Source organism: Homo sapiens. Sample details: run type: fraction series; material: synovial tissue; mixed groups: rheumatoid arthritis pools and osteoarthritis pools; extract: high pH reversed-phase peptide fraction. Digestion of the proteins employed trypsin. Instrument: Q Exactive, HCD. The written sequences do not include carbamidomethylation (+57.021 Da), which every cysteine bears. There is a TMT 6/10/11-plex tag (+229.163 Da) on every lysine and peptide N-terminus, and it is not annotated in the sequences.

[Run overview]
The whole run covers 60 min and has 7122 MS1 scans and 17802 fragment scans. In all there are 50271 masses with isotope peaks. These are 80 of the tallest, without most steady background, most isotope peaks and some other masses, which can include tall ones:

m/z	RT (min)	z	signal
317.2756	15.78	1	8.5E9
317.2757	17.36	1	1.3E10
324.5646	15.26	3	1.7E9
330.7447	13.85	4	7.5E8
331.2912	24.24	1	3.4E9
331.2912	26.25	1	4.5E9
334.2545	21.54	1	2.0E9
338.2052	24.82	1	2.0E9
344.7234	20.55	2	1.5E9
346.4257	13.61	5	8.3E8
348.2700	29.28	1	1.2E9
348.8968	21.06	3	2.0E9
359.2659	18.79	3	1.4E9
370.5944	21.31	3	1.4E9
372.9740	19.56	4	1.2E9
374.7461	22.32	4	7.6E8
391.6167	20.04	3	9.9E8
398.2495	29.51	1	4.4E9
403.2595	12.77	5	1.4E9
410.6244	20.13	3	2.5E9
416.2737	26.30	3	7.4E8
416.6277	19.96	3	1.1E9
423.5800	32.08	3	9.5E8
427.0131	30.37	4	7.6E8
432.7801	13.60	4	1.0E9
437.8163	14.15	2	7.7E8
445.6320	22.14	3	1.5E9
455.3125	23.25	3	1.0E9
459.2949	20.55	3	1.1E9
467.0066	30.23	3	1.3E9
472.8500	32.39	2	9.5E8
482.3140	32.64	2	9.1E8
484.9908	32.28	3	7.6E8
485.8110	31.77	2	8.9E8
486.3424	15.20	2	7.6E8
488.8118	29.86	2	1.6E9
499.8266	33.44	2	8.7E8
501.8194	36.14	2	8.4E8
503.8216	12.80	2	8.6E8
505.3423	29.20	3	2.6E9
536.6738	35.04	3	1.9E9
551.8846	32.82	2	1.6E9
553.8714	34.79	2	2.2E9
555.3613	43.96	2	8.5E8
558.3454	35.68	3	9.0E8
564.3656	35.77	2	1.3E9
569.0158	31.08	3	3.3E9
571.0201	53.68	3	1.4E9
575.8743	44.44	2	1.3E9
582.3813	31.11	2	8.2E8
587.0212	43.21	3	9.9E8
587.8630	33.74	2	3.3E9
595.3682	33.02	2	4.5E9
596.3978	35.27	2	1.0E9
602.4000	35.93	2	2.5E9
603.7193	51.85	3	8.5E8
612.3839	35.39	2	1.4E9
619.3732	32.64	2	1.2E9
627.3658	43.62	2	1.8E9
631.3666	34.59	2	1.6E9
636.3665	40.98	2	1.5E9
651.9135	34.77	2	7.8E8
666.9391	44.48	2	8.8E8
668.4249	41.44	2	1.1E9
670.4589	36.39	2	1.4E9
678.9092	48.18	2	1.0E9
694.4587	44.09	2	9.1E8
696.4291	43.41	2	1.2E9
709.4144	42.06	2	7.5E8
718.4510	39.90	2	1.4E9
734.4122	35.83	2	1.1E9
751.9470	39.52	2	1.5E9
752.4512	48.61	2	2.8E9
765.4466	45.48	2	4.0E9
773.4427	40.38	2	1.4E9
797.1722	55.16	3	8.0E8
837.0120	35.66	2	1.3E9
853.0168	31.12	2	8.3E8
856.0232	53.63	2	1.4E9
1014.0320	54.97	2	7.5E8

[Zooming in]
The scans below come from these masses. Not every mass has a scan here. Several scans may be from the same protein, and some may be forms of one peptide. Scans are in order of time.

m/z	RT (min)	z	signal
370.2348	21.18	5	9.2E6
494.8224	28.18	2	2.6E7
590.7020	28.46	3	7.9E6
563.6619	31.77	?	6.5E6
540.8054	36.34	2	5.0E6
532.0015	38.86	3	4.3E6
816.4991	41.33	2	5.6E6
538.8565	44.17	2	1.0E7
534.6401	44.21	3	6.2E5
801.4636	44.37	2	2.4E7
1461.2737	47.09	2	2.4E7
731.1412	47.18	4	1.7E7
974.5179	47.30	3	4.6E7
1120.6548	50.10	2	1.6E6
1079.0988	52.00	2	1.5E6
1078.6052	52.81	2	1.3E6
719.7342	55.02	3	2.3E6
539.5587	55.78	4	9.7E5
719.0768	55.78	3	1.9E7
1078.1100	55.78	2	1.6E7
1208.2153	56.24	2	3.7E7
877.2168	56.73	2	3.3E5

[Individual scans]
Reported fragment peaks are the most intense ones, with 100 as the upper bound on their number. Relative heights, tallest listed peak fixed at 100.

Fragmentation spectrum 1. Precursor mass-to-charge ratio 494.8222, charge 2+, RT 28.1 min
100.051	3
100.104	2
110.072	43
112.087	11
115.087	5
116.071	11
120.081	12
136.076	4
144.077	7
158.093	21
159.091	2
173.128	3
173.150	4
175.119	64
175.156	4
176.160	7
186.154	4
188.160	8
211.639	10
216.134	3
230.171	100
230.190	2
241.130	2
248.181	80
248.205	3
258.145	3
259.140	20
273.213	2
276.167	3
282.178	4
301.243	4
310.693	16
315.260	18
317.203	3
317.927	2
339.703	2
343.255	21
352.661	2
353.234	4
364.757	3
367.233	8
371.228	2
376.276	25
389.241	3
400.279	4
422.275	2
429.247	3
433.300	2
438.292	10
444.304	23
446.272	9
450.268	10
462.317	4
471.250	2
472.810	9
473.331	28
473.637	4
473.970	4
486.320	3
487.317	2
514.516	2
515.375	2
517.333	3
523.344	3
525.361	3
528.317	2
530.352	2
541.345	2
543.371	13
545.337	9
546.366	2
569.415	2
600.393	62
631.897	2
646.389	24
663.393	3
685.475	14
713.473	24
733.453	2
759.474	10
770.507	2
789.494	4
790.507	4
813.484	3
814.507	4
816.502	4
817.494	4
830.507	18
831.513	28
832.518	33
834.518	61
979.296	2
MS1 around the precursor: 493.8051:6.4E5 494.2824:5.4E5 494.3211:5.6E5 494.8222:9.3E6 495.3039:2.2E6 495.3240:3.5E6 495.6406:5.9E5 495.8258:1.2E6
Peptide call: LTVGLTR - 99%
Protein: Fibronectin (FN1, P02751)
Peak assignments: immonium R-NH3 at 112.087 | y(1)-NH3 at 158.093 | y(1) at 175.119 | whole tag at 230.171 | int. TVG at 258.145 | y(2)-NH3 at 259.140 | y(2) at 276.167 | a(1) at 315.260 | b(1) at 343.255 | int. TVGL at 371.228 | y(4)-NH3 at 429.247 | b(2) at 444.304 | y(4) at 446.272 | a(3) at 515.375 | b(3)-H2O at 525.361 | y(5)-NH3 at 528.317 | b(3) at 543.371 | y(5) at 545.337 | b(4) at 600.393 | y(6) at 646.389 | b(5) at 713.473

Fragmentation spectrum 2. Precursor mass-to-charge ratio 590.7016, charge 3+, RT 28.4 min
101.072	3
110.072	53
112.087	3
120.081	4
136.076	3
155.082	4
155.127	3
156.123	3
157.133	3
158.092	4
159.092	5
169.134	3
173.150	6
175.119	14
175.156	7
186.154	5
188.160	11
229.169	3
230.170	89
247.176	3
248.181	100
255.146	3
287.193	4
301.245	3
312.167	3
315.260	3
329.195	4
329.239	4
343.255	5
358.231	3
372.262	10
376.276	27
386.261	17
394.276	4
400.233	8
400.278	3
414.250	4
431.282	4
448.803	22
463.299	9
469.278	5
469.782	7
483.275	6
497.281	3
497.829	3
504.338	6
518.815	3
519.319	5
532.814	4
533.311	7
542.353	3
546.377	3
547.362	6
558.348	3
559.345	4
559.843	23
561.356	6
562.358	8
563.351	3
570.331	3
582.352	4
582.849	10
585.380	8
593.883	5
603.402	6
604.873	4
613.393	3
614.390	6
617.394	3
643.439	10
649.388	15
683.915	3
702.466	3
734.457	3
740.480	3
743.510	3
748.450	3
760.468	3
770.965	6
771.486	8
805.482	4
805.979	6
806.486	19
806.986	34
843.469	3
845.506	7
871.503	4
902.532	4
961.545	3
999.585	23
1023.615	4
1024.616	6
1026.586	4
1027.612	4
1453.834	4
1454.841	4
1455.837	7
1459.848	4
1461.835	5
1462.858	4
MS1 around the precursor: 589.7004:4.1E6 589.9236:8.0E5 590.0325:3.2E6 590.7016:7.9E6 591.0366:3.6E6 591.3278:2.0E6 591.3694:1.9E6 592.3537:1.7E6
Peptide call: PSKPGPVSWK - 99%
Protein: Protein SCO1 homolog, mitochondrial (SCO1, O75880)
Peak assignments: immonium W at 159.092 | whole tag at 230.170 | y(1) at 376.276 | b(3)++ at 386.261 | b(2) at 414.250 | b(5)++ at 463.299 | b(7)++ at 561.356 | y(2) at 562.358 | b(8)++ at 604.873 | y(3) at 649.388 | a(3) at 743.510 | y(4) at 748.450 | y(5) at 845.506 | y(6) at 902.532 | y(7) at 999.585

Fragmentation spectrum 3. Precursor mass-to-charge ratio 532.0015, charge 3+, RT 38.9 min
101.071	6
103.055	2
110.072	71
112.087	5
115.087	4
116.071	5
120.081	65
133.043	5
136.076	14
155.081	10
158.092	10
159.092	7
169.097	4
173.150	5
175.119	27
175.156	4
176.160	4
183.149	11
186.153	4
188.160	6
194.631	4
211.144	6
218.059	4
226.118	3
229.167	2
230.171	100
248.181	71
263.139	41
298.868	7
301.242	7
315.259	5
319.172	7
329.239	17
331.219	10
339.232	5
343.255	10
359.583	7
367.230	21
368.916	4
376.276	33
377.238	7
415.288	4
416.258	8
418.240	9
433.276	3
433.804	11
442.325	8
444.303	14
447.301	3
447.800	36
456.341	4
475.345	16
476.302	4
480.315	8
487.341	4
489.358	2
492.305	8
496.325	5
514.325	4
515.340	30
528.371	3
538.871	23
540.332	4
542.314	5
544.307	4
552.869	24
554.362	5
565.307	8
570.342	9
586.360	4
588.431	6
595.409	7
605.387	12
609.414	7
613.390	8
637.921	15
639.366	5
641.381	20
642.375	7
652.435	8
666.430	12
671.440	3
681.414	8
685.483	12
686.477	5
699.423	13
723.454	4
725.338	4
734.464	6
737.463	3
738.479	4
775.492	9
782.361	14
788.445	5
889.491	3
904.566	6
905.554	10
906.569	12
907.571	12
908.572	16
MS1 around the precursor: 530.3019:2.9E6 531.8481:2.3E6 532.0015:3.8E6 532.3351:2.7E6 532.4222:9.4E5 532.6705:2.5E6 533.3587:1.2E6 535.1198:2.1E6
Peptide call: HIGKPLLGGPF - 99%
Protein: Protein SCO1 homolog, mitochondrial (SCO1, O75880)
Peak assignments: immonium H at 110.072 | immonium F at 120.081 | whole tag at 230.171 | y(2) at 263.139 | a(1) at 339.232 | b(1) at 367.230 | b(4)++ at 447.800 | b(2) at 480.315 | b(5)++ at 496.325 | int. IGK at 528.371 | b(6)++ at 552.869 | b(7)++ at 609.414 | b(8)++ at 637.921 | b(9)++ at 666.430

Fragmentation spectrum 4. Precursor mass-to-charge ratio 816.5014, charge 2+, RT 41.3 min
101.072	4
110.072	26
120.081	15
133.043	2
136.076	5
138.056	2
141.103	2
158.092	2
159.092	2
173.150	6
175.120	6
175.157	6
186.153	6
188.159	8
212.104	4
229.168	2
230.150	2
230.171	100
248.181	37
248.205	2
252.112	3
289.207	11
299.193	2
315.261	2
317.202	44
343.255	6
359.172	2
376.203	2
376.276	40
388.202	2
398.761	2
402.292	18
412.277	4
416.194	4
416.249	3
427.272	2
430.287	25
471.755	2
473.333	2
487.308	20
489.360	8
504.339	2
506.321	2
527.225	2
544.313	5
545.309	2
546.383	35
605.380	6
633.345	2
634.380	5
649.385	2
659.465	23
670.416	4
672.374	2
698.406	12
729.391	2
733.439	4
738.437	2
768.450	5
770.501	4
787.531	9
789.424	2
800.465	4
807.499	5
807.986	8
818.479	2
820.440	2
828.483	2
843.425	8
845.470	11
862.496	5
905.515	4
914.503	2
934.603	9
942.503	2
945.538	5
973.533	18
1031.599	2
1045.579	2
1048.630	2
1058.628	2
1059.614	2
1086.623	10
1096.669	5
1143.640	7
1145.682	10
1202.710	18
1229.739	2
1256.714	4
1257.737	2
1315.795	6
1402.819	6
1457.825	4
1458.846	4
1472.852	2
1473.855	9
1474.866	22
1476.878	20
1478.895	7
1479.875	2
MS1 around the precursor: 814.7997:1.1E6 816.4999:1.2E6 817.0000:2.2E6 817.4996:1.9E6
Peptide call: SIGPNFQLGLK - 99%
Protein: Calponin-3 (CNN3, Q15417)
Peak assignments: immonium Q at 101.072 | immonium F at 120.081 | int. PN at 212.104 | whole tag at 230.171 | a(1) at 289.207 | b(1) at 317.202 | int. PNF at 359.172 | y(1) at 376.276 | a(2) at 402.292 | b(2)-H2O at 412.277 | int. GPNF at 416.194 | b(2) at 430.287 | b(3) at 487.308 | y(2) at 489.360 | y(3) at 546.383 | y(4) at 659.465 | b(5) at 698.406 | y(5)-NH3 at 770.501 | y(5) at 787.531 | p-H2O++ at 807.499 | p-NH3++ at 807.986 | b(6) at 845.470 | y(6) at 934.603 | a(7) at 945.538 | b(7) at 973.533 | y(7)-NH3 at 1031.599 | y(7) at 1048.630 | b(8) at 1086.623 | b(9) at 1143.640 | y(8) at 1145.682 | y(9) at 1202.710 | b(10) at 1256.714 | y(10) at 1315.795

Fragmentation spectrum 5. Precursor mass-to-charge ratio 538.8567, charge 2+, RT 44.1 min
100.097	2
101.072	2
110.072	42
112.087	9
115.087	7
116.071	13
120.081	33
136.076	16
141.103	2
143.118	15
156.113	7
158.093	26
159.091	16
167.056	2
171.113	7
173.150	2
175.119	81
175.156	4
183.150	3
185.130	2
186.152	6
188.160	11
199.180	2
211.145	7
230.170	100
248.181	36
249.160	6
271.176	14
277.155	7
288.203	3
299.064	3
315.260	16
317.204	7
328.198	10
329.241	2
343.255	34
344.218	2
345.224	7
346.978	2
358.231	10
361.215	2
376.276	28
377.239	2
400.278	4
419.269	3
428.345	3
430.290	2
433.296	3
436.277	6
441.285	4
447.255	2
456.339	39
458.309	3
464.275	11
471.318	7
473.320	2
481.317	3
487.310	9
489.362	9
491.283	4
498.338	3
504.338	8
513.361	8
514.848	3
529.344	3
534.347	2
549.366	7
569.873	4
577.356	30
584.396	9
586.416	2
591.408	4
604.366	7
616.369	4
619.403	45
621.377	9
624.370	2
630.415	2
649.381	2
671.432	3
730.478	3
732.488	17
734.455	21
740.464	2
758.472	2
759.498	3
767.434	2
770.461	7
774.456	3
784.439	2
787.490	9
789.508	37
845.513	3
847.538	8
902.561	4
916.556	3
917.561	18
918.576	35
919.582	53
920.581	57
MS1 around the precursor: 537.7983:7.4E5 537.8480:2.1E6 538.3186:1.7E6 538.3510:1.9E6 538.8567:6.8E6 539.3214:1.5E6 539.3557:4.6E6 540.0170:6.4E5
Peptide call: LLYLGIR - 99%
Protein: Optic atrophy 3 protein (OPA3, Q9H6K4)
Peak assignments: immonium R-NH3 at 112.087 | immonium Y at 136.076 | y(1)-NH3 at 158.093 | y(1) at 175.119 | whole tag at 230.170 | y(2)-NH3 at 271.176 | y(2) at 288.203 | a(1) at 315.260 | y(3)-NH3 at 328.198 | b(1) at 343.255 | y(3) at 345.224 | a(2) at 428.345 | y(4)-NH3 at 441.285 | b(2) at 456.339 | y(4) at 458.309 | a(3) at 591.408 | b(3) at 619.403 | y(5) at 621.377 | b(4) at 732.488 | y(6) at 734.455 | b(5) at 789.508

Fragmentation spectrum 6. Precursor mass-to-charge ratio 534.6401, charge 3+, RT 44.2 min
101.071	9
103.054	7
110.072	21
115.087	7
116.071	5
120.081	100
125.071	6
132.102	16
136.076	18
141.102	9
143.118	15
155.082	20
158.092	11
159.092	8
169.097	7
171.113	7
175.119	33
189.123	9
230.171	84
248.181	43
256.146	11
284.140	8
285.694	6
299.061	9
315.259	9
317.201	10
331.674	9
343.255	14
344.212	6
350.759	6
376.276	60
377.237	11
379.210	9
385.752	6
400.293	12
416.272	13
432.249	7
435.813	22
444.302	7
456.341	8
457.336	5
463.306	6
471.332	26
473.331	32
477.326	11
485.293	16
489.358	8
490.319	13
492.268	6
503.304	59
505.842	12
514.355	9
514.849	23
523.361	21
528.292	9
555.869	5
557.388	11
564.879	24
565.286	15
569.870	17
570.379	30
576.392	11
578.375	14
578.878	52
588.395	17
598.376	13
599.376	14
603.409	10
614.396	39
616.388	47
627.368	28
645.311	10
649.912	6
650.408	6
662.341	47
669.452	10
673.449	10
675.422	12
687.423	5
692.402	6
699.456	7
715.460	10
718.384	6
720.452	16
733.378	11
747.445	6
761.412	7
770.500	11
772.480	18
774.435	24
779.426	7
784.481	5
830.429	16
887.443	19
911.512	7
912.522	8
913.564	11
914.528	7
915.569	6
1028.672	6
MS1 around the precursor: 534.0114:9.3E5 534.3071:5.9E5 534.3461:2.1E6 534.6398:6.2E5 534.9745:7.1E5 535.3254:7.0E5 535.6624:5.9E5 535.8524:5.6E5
Peptide call: SVSLVGPAPWGFR - 99%
Protein: PDZ and LIM domain protein 5 (PDLIM5, Q96HC4)
Peak assignments: immonium F at 120.081 | y(1)-NH3 at 158.092 | immonium W at 159.092 | y(1) at 175.119 | whole tag at 230.171 | b(1) at 317.201 | y(5)++ at 331.674 | y(3) at 379.210 | b(2) at 416.272 | b(3)-H2O at 485.293 | b(3) at 503.304 | y(4) at 565.286 | a(4) at 588.395 | b(4)-H2O at 598.376 | b(4) at 616.388 | y(5)-NH3 at 645.311 | y(5) at 662.341 | b(5) at 715.460 | y(6) at 733.378 | b(6) at 772.480 | y(7) at 830.429 | y(8) at 887.443

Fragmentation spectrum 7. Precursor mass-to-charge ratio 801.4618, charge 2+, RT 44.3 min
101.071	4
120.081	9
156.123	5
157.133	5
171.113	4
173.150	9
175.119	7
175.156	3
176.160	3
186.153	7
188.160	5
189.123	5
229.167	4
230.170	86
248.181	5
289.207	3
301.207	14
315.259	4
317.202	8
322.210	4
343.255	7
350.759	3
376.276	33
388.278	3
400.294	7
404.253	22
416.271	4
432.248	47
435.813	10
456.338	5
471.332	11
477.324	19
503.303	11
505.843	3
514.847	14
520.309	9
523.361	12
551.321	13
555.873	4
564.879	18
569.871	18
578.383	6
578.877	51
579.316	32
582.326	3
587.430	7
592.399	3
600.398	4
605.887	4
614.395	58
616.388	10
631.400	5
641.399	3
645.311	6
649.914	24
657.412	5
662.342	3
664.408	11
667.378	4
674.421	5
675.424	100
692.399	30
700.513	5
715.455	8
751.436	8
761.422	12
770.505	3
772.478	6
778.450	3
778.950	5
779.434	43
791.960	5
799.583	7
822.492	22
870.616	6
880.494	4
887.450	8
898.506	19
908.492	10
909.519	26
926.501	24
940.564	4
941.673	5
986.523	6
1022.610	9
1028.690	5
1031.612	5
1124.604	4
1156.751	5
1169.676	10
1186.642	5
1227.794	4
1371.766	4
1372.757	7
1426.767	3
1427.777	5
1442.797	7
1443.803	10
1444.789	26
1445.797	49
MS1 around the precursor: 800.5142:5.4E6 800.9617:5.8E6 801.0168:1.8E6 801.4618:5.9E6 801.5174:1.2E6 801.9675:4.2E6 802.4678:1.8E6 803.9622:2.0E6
The same neutral mass as scan 6, at another charge and at about the same time. Recurring here: scan 6's b(2), b(3), b(4), b(5), b(6), y(1), y(5) and y(8).
Peptide call: SVSLVGPAPWGFR - 60%
Protein: PDZ and LIM domain protein 5 (PDLIM5, Q96HC4), if the peptide is right
Peak assignments: immonium F at 120.081 | y(1) at 175.119 | whole tag at 230.170 | a(1) at 289.207 | b(1) at 317.202 | a(2) at 388.278 | b(2) at 416.271 | b(3) at 503.303 | b(4) at 616.388 | y(5)-NH3 at 645.311 | y(5) at 662.342 | b(5) at 715.455 | b(6) at 772.478 | y(8) at 887.450 | b(8) at 940.564 | y(9) at 986.523 | y(11) at 1186.642 | b(12) at 1427.777

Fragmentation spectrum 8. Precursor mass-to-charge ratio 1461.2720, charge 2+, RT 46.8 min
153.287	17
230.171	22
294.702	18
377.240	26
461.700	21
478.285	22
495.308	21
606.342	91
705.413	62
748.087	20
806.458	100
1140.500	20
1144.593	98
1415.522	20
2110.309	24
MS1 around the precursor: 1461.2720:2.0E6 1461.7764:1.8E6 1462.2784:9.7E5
Peptide call: FTQVTPTSLSAQWTPPNVQLTGYR - 90%
Protein: Fibronectin (FN1, P02751)
Peak assignments: whole tag at 230.171 | b(1) at 377.240 | b(2) at 478.285 | b(3) at 606.342 | b(4) at 705.413 | b(5) at 806.458 | y(10) at 1144.593

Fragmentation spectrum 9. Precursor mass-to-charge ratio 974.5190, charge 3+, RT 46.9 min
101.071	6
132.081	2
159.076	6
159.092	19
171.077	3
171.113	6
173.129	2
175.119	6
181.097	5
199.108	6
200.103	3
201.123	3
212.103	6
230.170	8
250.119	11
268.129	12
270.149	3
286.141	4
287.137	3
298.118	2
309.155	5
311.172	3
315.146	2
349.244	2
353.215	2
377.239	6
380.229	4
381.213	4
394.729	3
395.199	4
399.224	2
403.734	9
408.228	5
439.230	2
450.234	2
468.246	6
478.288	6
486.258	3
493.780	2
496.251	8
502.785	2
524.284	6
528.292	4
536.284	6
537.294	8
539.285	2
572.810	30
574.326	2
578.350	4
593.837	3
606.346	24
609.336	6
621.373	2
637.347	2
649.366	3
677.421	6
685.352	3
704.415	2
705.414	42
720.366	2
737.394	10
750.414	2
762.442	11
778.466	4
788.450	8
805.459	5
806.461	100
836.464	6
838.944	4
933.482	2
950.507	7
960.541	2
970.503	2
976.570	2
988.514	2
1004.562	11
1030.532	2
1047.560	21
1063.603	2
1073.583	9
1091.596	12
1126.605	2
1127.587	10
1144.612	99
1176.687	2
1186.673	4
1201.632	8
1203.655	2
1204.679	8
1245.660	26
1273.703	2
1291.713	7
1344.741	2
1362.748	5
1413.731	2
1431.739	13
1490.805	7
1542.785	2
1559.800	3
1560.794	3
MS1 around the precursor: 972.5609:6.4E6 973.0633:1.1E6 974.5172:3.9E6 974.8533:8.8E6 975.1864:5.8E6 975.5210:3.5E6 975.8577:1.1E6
The same neutral mass as scan 8, at another charge and at about the same time. The peaks in common include that scan's b(1), b(2), b(3), b(4), b(5) and y(10).
Peptide call: FTQVTPTSLSAQWTPPNVQLTGYR - 99%
Protein: Fibronectin (FN1, P02751)
Peak assignments: immonium Q at 101.071 | int. SA at 159.076 | immonium W at 159.092 | int. TP-CO at 171.113 | int. VT-CO at 173.129 | y(1) at 175.119 | int. TP-H2O at 181.097 | int. TP at 199.108 | int. AQ at 200.103 | int. VT at 201.123 | int. PN at 212.103 | whole tag at 230.170 | int. PTS-H2O at 268.129 | int. PTS at 286.141 | int. SAQ at 287.137 | int. PPN at 309.155 | int. PNV at 311.172 | int. QW at 315.146 | a(1) at 349.244 | b(1) at 377.239 | int. VTPT at 399.224 | int. PPNV at 408.228 | int. PNVQ at 439.230 | b(2) at 478.288 | int. PTSLS at 486.258 | y(4) at 496.251 | y(9)++ at 524.284 | int. PPNVQ at 536.284 | y(10)++ at 572.810 | a(3) at 578.350 | b(3) at 606.346 | y(5) at 609.336 | int. PPNVQL at 649.366 | a(4) at 677.421 | b(4) at 705.414 | y(6)-NH3 at 720.366 | y(6) at 737.394 | a(5) at 778.466 | b(5)-H2O at 788.450 | b(5) at 806.461 | y(7) at 836.464 | y(8)-NH3 at 933.482 | y(8) at 950.507 | a(7) at 976.570 | b(7) at 1004.562 | y(9)-NH3 at 1030.532 | y(9) at 1047.560 | a(8) at 1063.603 | b(8)-H2O at 1073.583 | b(8) at 1091.596 | y(10)-H2O at 1126.605 | y(10)-NH3 at 1127.587 | y(10) at 1144.612 | a(9) at 1176.687 | b(9)-H2O at 1186.673 | b(9) at 1204.679 | y(11) at 1245.660 | b(10)-H2O at 1273.703 | b(10) at 1291.713 | b(11)-H2O at 1344.741 | b(11) at 1362.748 | y(12)-H2O at 1413.731 | y(12) at 1431.739 | b(12) at 1490.805 | y(13)-NH3 at 1542.785 | y(13) at 1559.800 | y(13) isotope at 1560.794

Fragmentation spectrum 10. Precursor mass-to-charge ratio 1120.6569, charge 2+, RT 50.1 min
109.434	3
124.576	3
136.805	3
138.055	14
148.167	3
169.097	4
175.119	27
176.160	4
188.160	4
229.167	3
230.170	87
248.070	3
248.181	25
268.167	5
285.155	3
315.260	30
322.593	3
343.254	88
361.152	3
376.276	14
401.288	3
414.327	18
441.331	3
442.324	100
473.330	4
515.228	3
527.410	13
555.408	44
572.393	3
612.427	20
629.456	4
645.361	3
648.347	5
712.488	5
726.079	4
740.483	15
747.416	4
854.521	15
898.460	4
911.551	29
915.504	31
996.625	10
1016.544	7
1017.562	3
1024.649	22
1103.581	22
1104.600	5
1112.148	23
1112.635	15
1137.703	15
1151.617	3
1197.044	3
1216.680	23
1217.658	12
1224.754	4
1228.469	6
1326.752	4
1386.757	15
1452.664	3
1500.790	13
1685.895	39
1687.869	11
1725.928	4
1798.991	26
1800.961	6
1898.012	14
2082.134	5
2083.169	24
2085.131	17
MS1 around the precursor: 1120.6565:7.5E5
Peptide call: LVIGQNGILSTPAVSCIIR - 99%
Protein: Phosphoglucomutase-1 (PGM1, P36871)
Peak assignments: int. PA at 169.097 | y(1) at 175.119 | whole tag at 230.170 | int. SC at 248.070 | int. PAV at 268.167 | int. NGI at 285.155 | a(1) at 315.260 | b(1) at 343.254 | int. SCI at 361.152 | y(3) at 401.288 | a(2) at 414.327 | b(2) at 442.324 | int. PAVSC at 515.228 | a(3) at 527.410 | b(3) at 555.408 | b(4) at 612.427 | y(5) at 648.347 | a(5) at 712.488 | b(5) at 740.483 | y(6) at 747.416 | b(6) at 854.521 | b(7) at 911.551 | y(8) at 915.504 | y(9) at 1016.544 | b(8) at 1024.649 | y(10) at 1103.581 | p-NH3++ at 1112.148 | b(9) at 1137.703 | y(11) at 1216.680 | b(10) at 1224.754 | y(13) at 1386.757 | y(16) at 1685.895 | y(17) at 1798.991

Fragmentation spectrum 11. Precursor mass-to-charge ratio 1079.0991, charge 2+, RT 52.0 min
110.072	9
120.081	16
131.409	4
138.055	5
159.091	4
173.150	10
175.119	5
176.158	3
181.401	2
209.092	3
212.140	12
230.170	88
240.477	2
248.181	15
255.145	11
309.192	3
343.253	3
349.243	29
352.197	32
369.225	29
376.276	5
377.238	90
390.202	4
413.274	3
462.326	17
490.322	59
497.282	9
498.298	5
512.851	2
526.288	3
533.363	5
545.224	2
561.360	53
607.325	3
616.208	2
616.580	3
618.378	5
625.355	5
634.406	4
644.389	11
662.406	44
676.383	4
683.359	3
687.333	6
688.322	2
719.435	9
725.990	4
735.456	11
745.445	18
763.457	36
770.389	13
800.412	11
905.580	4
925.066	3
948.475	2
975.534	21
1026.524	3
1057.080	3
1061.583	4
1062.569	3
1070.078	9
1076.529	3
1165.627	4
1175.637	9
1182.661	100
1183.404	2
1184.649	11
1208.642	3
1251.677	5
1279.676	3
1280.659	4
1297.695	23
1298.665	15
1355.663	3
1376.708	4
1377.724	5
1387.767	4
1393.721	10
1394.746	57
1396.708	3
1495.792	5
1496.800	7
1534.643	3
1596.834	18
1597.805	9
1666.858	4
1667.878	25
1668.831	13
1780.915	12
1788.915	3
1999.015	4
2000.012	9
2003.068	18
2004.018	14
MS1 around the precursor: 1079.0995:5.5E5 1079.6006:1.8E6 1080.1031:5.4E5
Peptide call: FLATTPN(+0.98)SLLVSWQPPR - 99%
Protein: Fibronectin (FN1, P02751)
Peak assignments: immonium F at 120.081 | immonium W at 159.091 | y(1) at 175.119 | whole tag at 230.170 | y(2)-NH3 at 255.145 | a(1) at 349.243 | y(3)-NH3 at 352.197 | y(3) at 369.225 | b(1) at 377.238 | int. SLLV at 413.274 | a(2) at 462.326 | b(2) at 490.322 | y(4) at 497.282 | int. PN(+0.98)SLL at 526.288 | a(3) at 533.363 | b(3) at 561.360 | int. PN(+0.98)SLLV at 625.355 | b(4)-H2O at 644.389 | b(4) at 662.406 | y(5) at 683.359 | a(5) at 735.456 | b(5)-H2O at 745.445 | b(5) at 763.457 | y(6) at 770.389 | b(7) at 975.534 | b(8) at 1062.569 | y(10)-NH3 at 1165.627 | b(9) at 1175.637 | y(10) at 1182.661 | y(11)-H2O at 1279.676 | y(11)-NH3 at 1280.659 | y(11) at 1297.695 | y(12)-NH3 at 1377.724 | y(12) at 1394.746 | y(13) at 1495.792 | y(13) isotope at 1496.800 | y(14) at 1596.834 | y(15) at 1667.878

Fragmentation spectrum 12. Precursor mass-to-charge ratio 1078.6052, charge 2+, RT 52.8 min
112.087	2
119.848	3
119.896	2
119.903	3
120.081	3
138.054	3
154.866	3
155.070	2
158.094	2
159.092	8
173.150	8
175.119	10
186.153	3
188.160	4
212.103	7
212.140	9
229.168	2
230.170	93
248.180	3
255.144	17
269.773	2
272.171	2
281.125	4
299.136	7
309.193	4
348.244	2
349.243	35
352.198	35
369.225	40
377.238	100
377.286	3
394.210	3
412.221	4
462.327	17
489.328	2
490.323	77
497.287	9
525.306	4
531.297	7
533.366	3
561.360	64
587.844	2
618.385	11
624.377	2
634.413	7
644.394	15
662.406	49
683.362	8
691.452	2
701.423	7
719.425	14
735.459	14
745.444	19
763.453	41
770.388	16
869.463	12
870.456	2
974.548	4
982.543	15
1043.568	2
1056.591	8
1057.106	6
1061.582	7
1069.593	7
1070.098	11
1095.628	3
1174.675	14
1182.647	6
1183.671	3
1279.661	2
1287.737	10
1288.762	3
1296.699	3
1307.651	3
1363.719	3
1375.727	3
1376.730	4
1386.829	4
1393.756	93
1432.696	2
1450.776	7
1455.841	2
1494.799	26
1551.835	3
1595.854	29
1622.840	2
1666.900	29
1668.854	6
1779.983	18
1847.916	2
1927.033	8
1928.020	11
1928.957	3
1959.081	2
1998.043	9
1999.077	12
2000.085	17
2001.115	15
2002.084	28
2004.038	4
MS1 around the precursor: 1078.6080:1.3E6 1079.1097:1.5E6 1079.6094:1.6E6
Compared with scan 11, this peptide measures about 0.99 Da lighter. Shared peaks include that scan's b(3), b(4), b(5), y(1), y(3), y(4), y(5) and y(6). Shifted by that mass: that scan's b(7) to 974.548, b(8) to 1061.582, b(9) to 1174.675, y(11) to 1296.699, y(12) to 1393.756.
Peptide call: FLATTPNSLLVSWQPPR - 99%
Protein: Fibronectin (FN1, P02751)
Peak assignments: immonium R-NH3 at 112.087 | immonium F at 120.081 | y(1)-NH3 at 158.094 | immonium W at 159.092 | y(1) at 175.119 | int. PN at 212.103 | whole tag at 230.170 | y(2)-NH3 at 255.144 | y(2) at 272.171 | int. PNS-H2O at 281.125 | int. PNS at 299.136 | a(1) at 349.243 | y(3)-NH3 at 352.198 | y(3) at 369.225 | b(1) at 377.238 | int. PNSL at 412.221 | a(2) at 462.327 | b(2) at 490.323 | y(4) at 497.287 | int. PNSLL at 525.306 | a(3) at 533.366 | b(3) at 561.360 | a(4) at 634.413 | b(4)-H2O at 644.394 | b(4) at 662.406 | y(5) at 683.362 | a(5) at 735.459 | b(5)-H2O at 745.444 | b(5) at 763.453 | y(6) at 770.388 | y(7) at 869.463 | b(7) at 974.548 | y(8) at 982.543 | b(8)-H2O at 1043.568 | b(8) at 1061.582 | p-H2O++ at 1069.593 | p-NH3++ at 1070.098 | y(9) at 1095.628 | b(9) at 1174.675 | b(10) at 1287.737 | y(11) at 1296.699 | y(12)-NH3 at 1376.730 | b(11) at 1386.829 | y(12) at 1393.756 | b(12)-H2O at 1455.841 | y(13) at 1494.799 | y(14) at 1595.854 | y(15) at 1666.900 | y(16) at 1779.983

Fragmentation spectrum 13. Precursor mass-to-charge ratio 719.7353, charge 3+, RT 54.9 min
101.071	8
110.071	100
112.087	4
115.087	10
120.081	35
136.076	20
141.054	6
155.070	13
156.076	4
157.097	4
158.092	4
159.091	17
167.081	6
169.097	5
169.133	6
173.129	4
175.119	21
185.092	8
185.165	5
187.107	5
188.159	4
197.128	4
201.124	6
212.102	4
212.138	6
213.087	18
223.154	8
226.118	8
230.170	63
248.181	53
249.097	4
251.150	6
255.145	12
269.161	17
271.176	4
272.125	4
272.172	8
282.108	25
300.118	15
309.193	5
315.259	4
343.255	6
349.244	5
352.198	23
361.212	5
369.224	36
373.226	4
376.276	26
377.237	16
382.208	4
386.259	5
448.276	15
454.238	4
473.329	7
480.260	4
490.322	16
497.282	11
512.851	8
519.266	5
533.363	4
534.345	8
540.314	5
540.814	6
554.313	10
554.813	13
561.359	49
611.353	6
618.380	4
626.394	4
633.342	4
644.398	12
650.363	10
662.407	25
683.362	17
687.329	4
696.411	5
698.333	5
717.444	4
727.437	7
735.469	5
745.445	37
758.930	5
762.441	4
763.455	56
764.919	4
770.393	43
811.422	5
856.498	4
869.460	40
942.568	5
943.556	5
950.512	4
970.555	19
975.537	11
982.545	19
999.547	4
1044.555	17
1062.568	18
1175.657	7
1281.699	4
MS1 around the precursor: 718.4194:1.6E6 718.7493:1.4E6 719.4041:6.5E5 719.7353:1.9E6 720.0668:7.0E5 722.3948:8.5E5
Same neutral mass as scan 11, at another charge, but 3 min later. The peaks in common include that scan's b(7), b(8), b(9), y(1), y(3), y(4), y(5) and y(6).
Peptide call: FLATTPN(+0.98)SLLVSWQPPR - 98%
Protein: Fibronectin (FN1, P02751)
Peak assignments: immonium Q at 101.071 | immonium R-NH3 at 112.087 | immonium F at 120.081 | y(1)-NH3 at 158.092 | immonium W at 159.091 | int. VS-H2O at 169.097 | int. SL-CO at 173.129 | y(1) at 175.119 | int. PN(+0.98)-CO at 185.092 | int. VS at 187.107 | int. SL at 201.124 | int. PN(+0.98) at 213.087 | int. QP at 226.118 | whole tag at 230.170 | y(2)-NH3 at 255.145 | y(2) at 272.172 | int. PN(+0.98)S-H2O at 282.108 | int. PN(+0.98)S at 300.118 | a(1) at 349.244 | y(3)-NH3 at 352.198 | y(3) at 369.224 | b(1) at 377.237 | y(4)-NH3 at 480.260 | b(2) at 490.322 | y(4) at 497.282 | a(3) at 533.363 | b(3) at 561.359 | b(4)-H2O at 644.398 | b(4) at 662.407 | y(5) at 683.362 | b(5)-H2O at 745.445 | b(5) at 763.455 | y(6) at 770.393 | y(7) at 869.460 | b(7) at 975.537 | y(8) at 982.545 | b(8)-H2O at 1044.555 | b(8) at 1062.568 | b(9) at 1175.657

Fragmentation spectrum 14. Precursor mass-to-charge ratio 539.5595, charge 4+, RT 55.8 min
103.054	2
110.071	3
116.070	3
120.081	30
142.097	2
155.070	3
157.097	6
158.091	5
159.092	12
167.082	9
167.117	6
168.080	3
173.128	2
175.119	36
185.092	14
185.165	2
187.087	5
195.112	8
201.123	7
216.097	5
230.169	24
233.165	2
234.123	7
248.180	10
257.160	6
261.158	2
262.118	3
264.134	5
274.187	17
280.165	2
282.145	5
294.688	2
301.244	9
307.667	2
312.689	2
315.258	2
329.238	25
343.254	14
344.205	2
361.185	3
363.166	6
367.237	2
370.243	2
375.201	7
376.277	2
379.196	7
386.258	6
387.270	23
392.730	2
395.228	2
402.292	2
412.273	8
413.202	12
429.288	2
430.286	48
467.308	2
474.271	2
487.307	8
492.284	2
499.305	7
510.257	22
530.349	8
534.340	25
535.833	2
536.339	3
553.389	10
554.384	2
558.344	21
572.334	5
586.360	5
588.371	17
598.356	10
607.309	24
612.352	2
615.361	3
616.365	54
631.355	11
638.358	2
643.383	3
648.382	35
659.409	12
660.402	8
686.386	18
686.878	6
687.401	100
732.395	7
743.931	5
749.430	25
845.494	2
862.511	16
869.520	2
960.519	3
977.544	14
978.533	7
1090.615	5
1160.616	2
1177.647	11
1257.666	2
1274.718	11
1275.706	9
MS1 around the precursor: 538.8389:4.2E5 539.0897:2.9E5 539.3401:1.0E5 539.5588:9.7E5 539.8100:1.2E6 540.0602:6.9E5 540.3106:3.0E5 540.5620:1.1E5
Peptide call: VTWAPPPSIDLTNFLVR - 99%
Protein: Fibronectin (FN1, P02751)
Peak assignments: immonium F at 120.081 | int. PS-CO at 157.097 | y(1)-NH3 at 158.091 | immonium W at 159.092 | int. PS-H2O at 167.082 | int. PP-CO at 167.117 | int. SI-CO at 173.128 | y(1) at 175.119 | int. PS at 185.092 | int. PP at 195.112 | int. SI at 201.123 | int. TN at 216.097 | whole tag at 230.169 | int. FL-CO at 233.165 | int. NF-CO at 234.123 | y(2)-NH3 at 257.160 | int. FL at 261.158 | int. NF at 262.118 | int. PPS-H2O at 264.134 | y(2) at 274.187 | int. PPS at 282.145 | a(1) at 301.244 | b(1) at 329.238 | int. TNF at 363.166 | y(3)-NH3 at 370.243 | int. NFL at 375.201 | int. PPPS at 379.196 | y(3) at 387.270 | int. PPSI at 395.228 | a(2) at 402.292 | b(2)-H2O at 412.273 | int. PSID at 413.202 | b(2) at 430.286 | int. NFLV at 474.271 | int. PPPSI at 492.284 | int. PPSID at 510.257 | y(4) at 534.340 | a(3) at 588.371 | b(3)-H2O at 598.356 | int. PPPSID at 607.309 | b(3) at 616.365 | y(5)-NH3 at 631.355 | y(5) at 648.382 | a(4) at 659.409 | y(12)++ at 686.386 | b(4) at 687.401 | y(6) at 749.430 | y(7)-NH3 at 845.494 | y(7) at 862.511 | y(8)-NH3 at 960.519 | y(8) at 977.544 | y(9) at 1090.615 | y(10) at 1177.647 | y(11) at 1274.718

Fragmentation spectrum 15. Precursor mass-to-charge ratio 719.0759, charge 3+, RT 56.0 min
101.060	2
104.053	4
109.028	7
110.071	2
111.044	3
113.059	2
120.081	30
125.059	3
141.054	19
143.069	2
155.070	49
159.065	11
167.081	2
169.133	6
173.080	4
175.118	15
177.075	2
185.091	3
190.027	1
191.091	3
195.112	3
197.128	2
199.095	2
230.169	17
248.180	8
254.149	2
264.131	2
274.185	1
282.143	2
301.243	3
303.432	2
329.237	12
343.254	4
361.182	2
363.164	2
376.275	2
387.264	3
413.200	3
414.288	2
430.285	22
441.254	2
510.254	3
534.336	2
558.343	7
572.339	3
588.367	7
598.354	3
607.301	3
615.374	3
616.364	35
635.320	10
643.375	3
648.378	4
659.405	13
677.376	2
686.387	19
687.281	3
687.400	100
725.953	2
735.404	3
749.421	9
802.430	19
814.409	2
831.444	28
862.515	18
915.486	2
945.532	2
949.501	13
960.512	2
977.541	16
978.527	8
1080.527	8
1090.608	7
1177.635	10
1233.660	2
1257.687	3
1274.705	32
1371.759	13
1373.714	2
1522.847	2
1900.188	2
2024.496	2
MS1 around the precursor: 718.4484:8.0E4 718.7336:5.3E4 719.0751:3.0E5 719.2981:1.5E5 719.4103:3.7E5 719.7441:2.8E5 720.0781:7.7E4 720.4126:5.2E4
Same neutral mass as scan 14, in a different charge state and at about the same time. Recurring here: scan 14's y(5), y(6), y(7), y(8), y(9), y(10), y(11) and y(12)++.
Peptide call: VTWAPPPSIDLTNFLVR - 99%
Protein: Fibronectin (FN1, P02751)
Peak assignments: immonium F at 120.081 | int. PS-H2O at 167.081 | y(1) at 175.118 | int. PS at 185.091 | int. PP at 195.112 | whole tag at 230.169 | int. PPS-H2O at 264.131 | y(2) at 274.185 | int. PPS at 282.143 | a(1) at 301.243 | b(1) at 329.237 | int. TNF at 363.164 | int. PSID at 413.200 | b(2) at 430.285 | int. PPSID at 510.254 | y(4) at 534.336 | a(3) at 588.367 | b(3)-H2O at 598.354 | b(3) at 616.364 | y(5) at 648.378 | a(4) at 659.405 | y(12)-H2O++ at 677.376 | y(12)++ at 686.387 | b(4) at 687.400 | y(6) at 749.421 | y(7) at 862.515 | y(8)-NH3 at 960.512 | y(8) at 977.541 | y(9) at 1090.608 | y(10) at 1177.635 | y(11)-NH3 at 1257.687 | y(11) at 1274.705 | y(12) at 1371.759

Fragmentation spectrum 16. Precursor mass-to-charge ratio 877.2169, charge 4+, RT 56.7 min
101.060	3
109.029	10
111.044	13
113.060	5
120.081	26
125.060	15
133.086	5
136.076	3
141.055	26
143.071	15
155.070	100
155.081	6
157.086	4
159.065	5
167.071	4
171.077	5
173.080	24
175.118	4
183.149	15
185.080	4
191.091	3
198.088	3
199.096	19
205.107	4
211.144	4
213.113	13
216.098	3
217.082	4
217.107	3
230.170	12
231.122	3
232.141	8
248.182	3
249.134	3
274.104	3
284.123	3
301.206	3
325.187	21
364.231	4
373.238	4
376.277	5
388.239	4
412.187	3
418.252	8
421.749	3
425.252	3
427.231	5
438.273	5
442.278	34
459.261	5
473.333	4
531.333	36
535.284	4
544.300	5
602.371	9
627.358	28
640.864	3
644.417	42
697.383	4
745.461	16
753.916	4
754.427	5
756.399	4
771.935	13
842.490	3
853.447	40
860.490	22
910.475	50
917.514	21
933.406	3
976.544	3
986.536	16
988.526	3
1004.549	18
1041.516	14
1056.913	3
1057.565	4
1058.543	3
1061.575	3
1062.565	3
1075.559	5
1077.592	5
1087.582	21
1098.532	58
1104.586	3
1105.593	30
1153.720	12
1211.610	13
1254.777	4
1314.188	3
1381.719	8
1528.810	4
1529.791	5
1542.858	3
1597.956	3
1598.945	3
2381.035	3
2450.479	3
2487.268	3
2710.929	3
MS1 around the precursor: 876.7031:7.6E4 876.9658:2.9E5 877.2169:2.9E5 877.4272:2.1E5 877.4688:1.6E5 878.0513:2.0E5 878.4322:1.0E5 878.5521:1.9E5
Peptide call: STLITDGSTPINLFNTAFGLLGMGPEGQPLGR at M+2 - 95%
Protein: Major vault protein (MVP, Q14764)
Peak assignments: immonium F at 120.081 | int. GP at 155.081 | y(1) at 175.118 | int. PI-CO at 183.149 | int. NT-H2O at 198.088 | int. PI at 211.144 | int. NT at 216.098 | int. TD at 217.082 | whole tag at 230.170 | y(2) at 232.141 | int. TDG at 274.104 | int. GPE at 284.123 | int. PIN at 325.187 | b(2) at 418.252 | y(4)-NH3 at 425.252 | y(8)++ at 427.231 | int. PINL at 438.273 | y(4) at 442.278 | b(3) at 531.333 | y(6) at 627.358 | b(4) at 644.417 | b(5) at 745.461 | y(7) at 756.399 | b(6)-H2O at 842.490 | y(8) at 853.447 | b(6) at 860.490 | y(9) at 910.475 | b(7) at 917.514 | a(8) at 976.544 | b(8)-H2O at 986.536 | b(8) at 1004.549 | y(10) at 1041.516 | a(9) at 1077.592 | b(9)-H2O at 1087.582 | y(11) at 1098.532 | b(9) at 1105.593 | y(12) at 1211.610 | y(26)-NH3++ at 1314.188 | y(14) at 1381.719 | y(15) at 1528.810 | b(13) at 1542.858

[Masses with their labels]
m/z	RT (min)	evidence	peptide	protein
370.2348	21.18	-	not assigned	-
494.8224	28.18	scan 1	LTVGLTR	FN1
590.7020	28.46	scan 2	PSKPGPVSWK	SCO1
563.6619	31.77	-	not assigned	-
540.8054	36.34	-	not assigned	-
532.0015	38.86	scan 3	HIGKPLLGGPF	SCO1
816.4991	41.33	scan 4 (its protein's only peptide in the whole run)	SIGPNFQLGLK	CNN3 (rests on one peptide)
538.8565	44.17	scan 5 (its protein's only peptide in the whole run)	LLYLGIR	OPA3 (rests on one peptide)
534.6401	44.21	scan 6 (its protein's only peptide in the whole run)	SVSLVGPAPWGFR	PDLIM5 (rests on one peptide)
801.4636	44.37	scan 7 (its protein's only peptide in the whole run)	SVSLVGPAPWGFR (uncertain)	PDLIM5, if the peptide is right (rests on one peptide)
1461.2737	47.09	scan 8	FTQVTPTSLSAQWTPPNVQLTGYR	FN1
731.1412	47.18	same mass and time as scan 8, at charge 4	FTQVTPTSLSAQWTPPNVQLTGYR	FN1
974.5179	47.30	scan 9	FTQVTPTSLSAQWTPPNVQLTGYR	FN1
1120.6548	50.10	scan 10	LVIGQNGILSTPAVSCIIR	PGM1
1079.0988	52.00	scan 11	FLATTPN(+0.98)SLLVSWQPPR	FN1
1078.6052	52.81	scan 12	FLATTPNSLLVSWQPPR	FN1
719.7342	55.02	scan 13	FLATTPN(+0.98)SLLVSWQPPR	FN1
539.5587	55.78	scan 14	VTWAPPPSIDLTNFLVR	FN1
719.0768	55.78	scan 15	VTWAPPPSIDLTNFLVR	FN1
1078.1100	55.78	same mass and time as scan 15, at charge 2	VTWAPPPSIDLTNFLVR	FN1
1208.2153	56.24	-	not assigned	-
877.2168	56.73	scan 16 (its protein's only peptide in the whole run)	STLITDGSTPINLFNTAFGLLGMGPEGQPLGR at M+2	MVP (rests on one peptide)

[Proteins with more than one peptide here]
- Scans 1, 8, 9, 11, 12, 13, 14 and 15: 4 peptides of Fibronectin (FN1, P02751). These scans cover residues 1029-1035, 1376-1392, 1821-1844 and 2002-2018 of its 2477 residues.
- Scans 2 and 3: 2 peptides of Protein SCO1 homolog, mitochondrial (SCO1, O75880). These scans cover residues 87-96 and 130-140 of its 301 residues.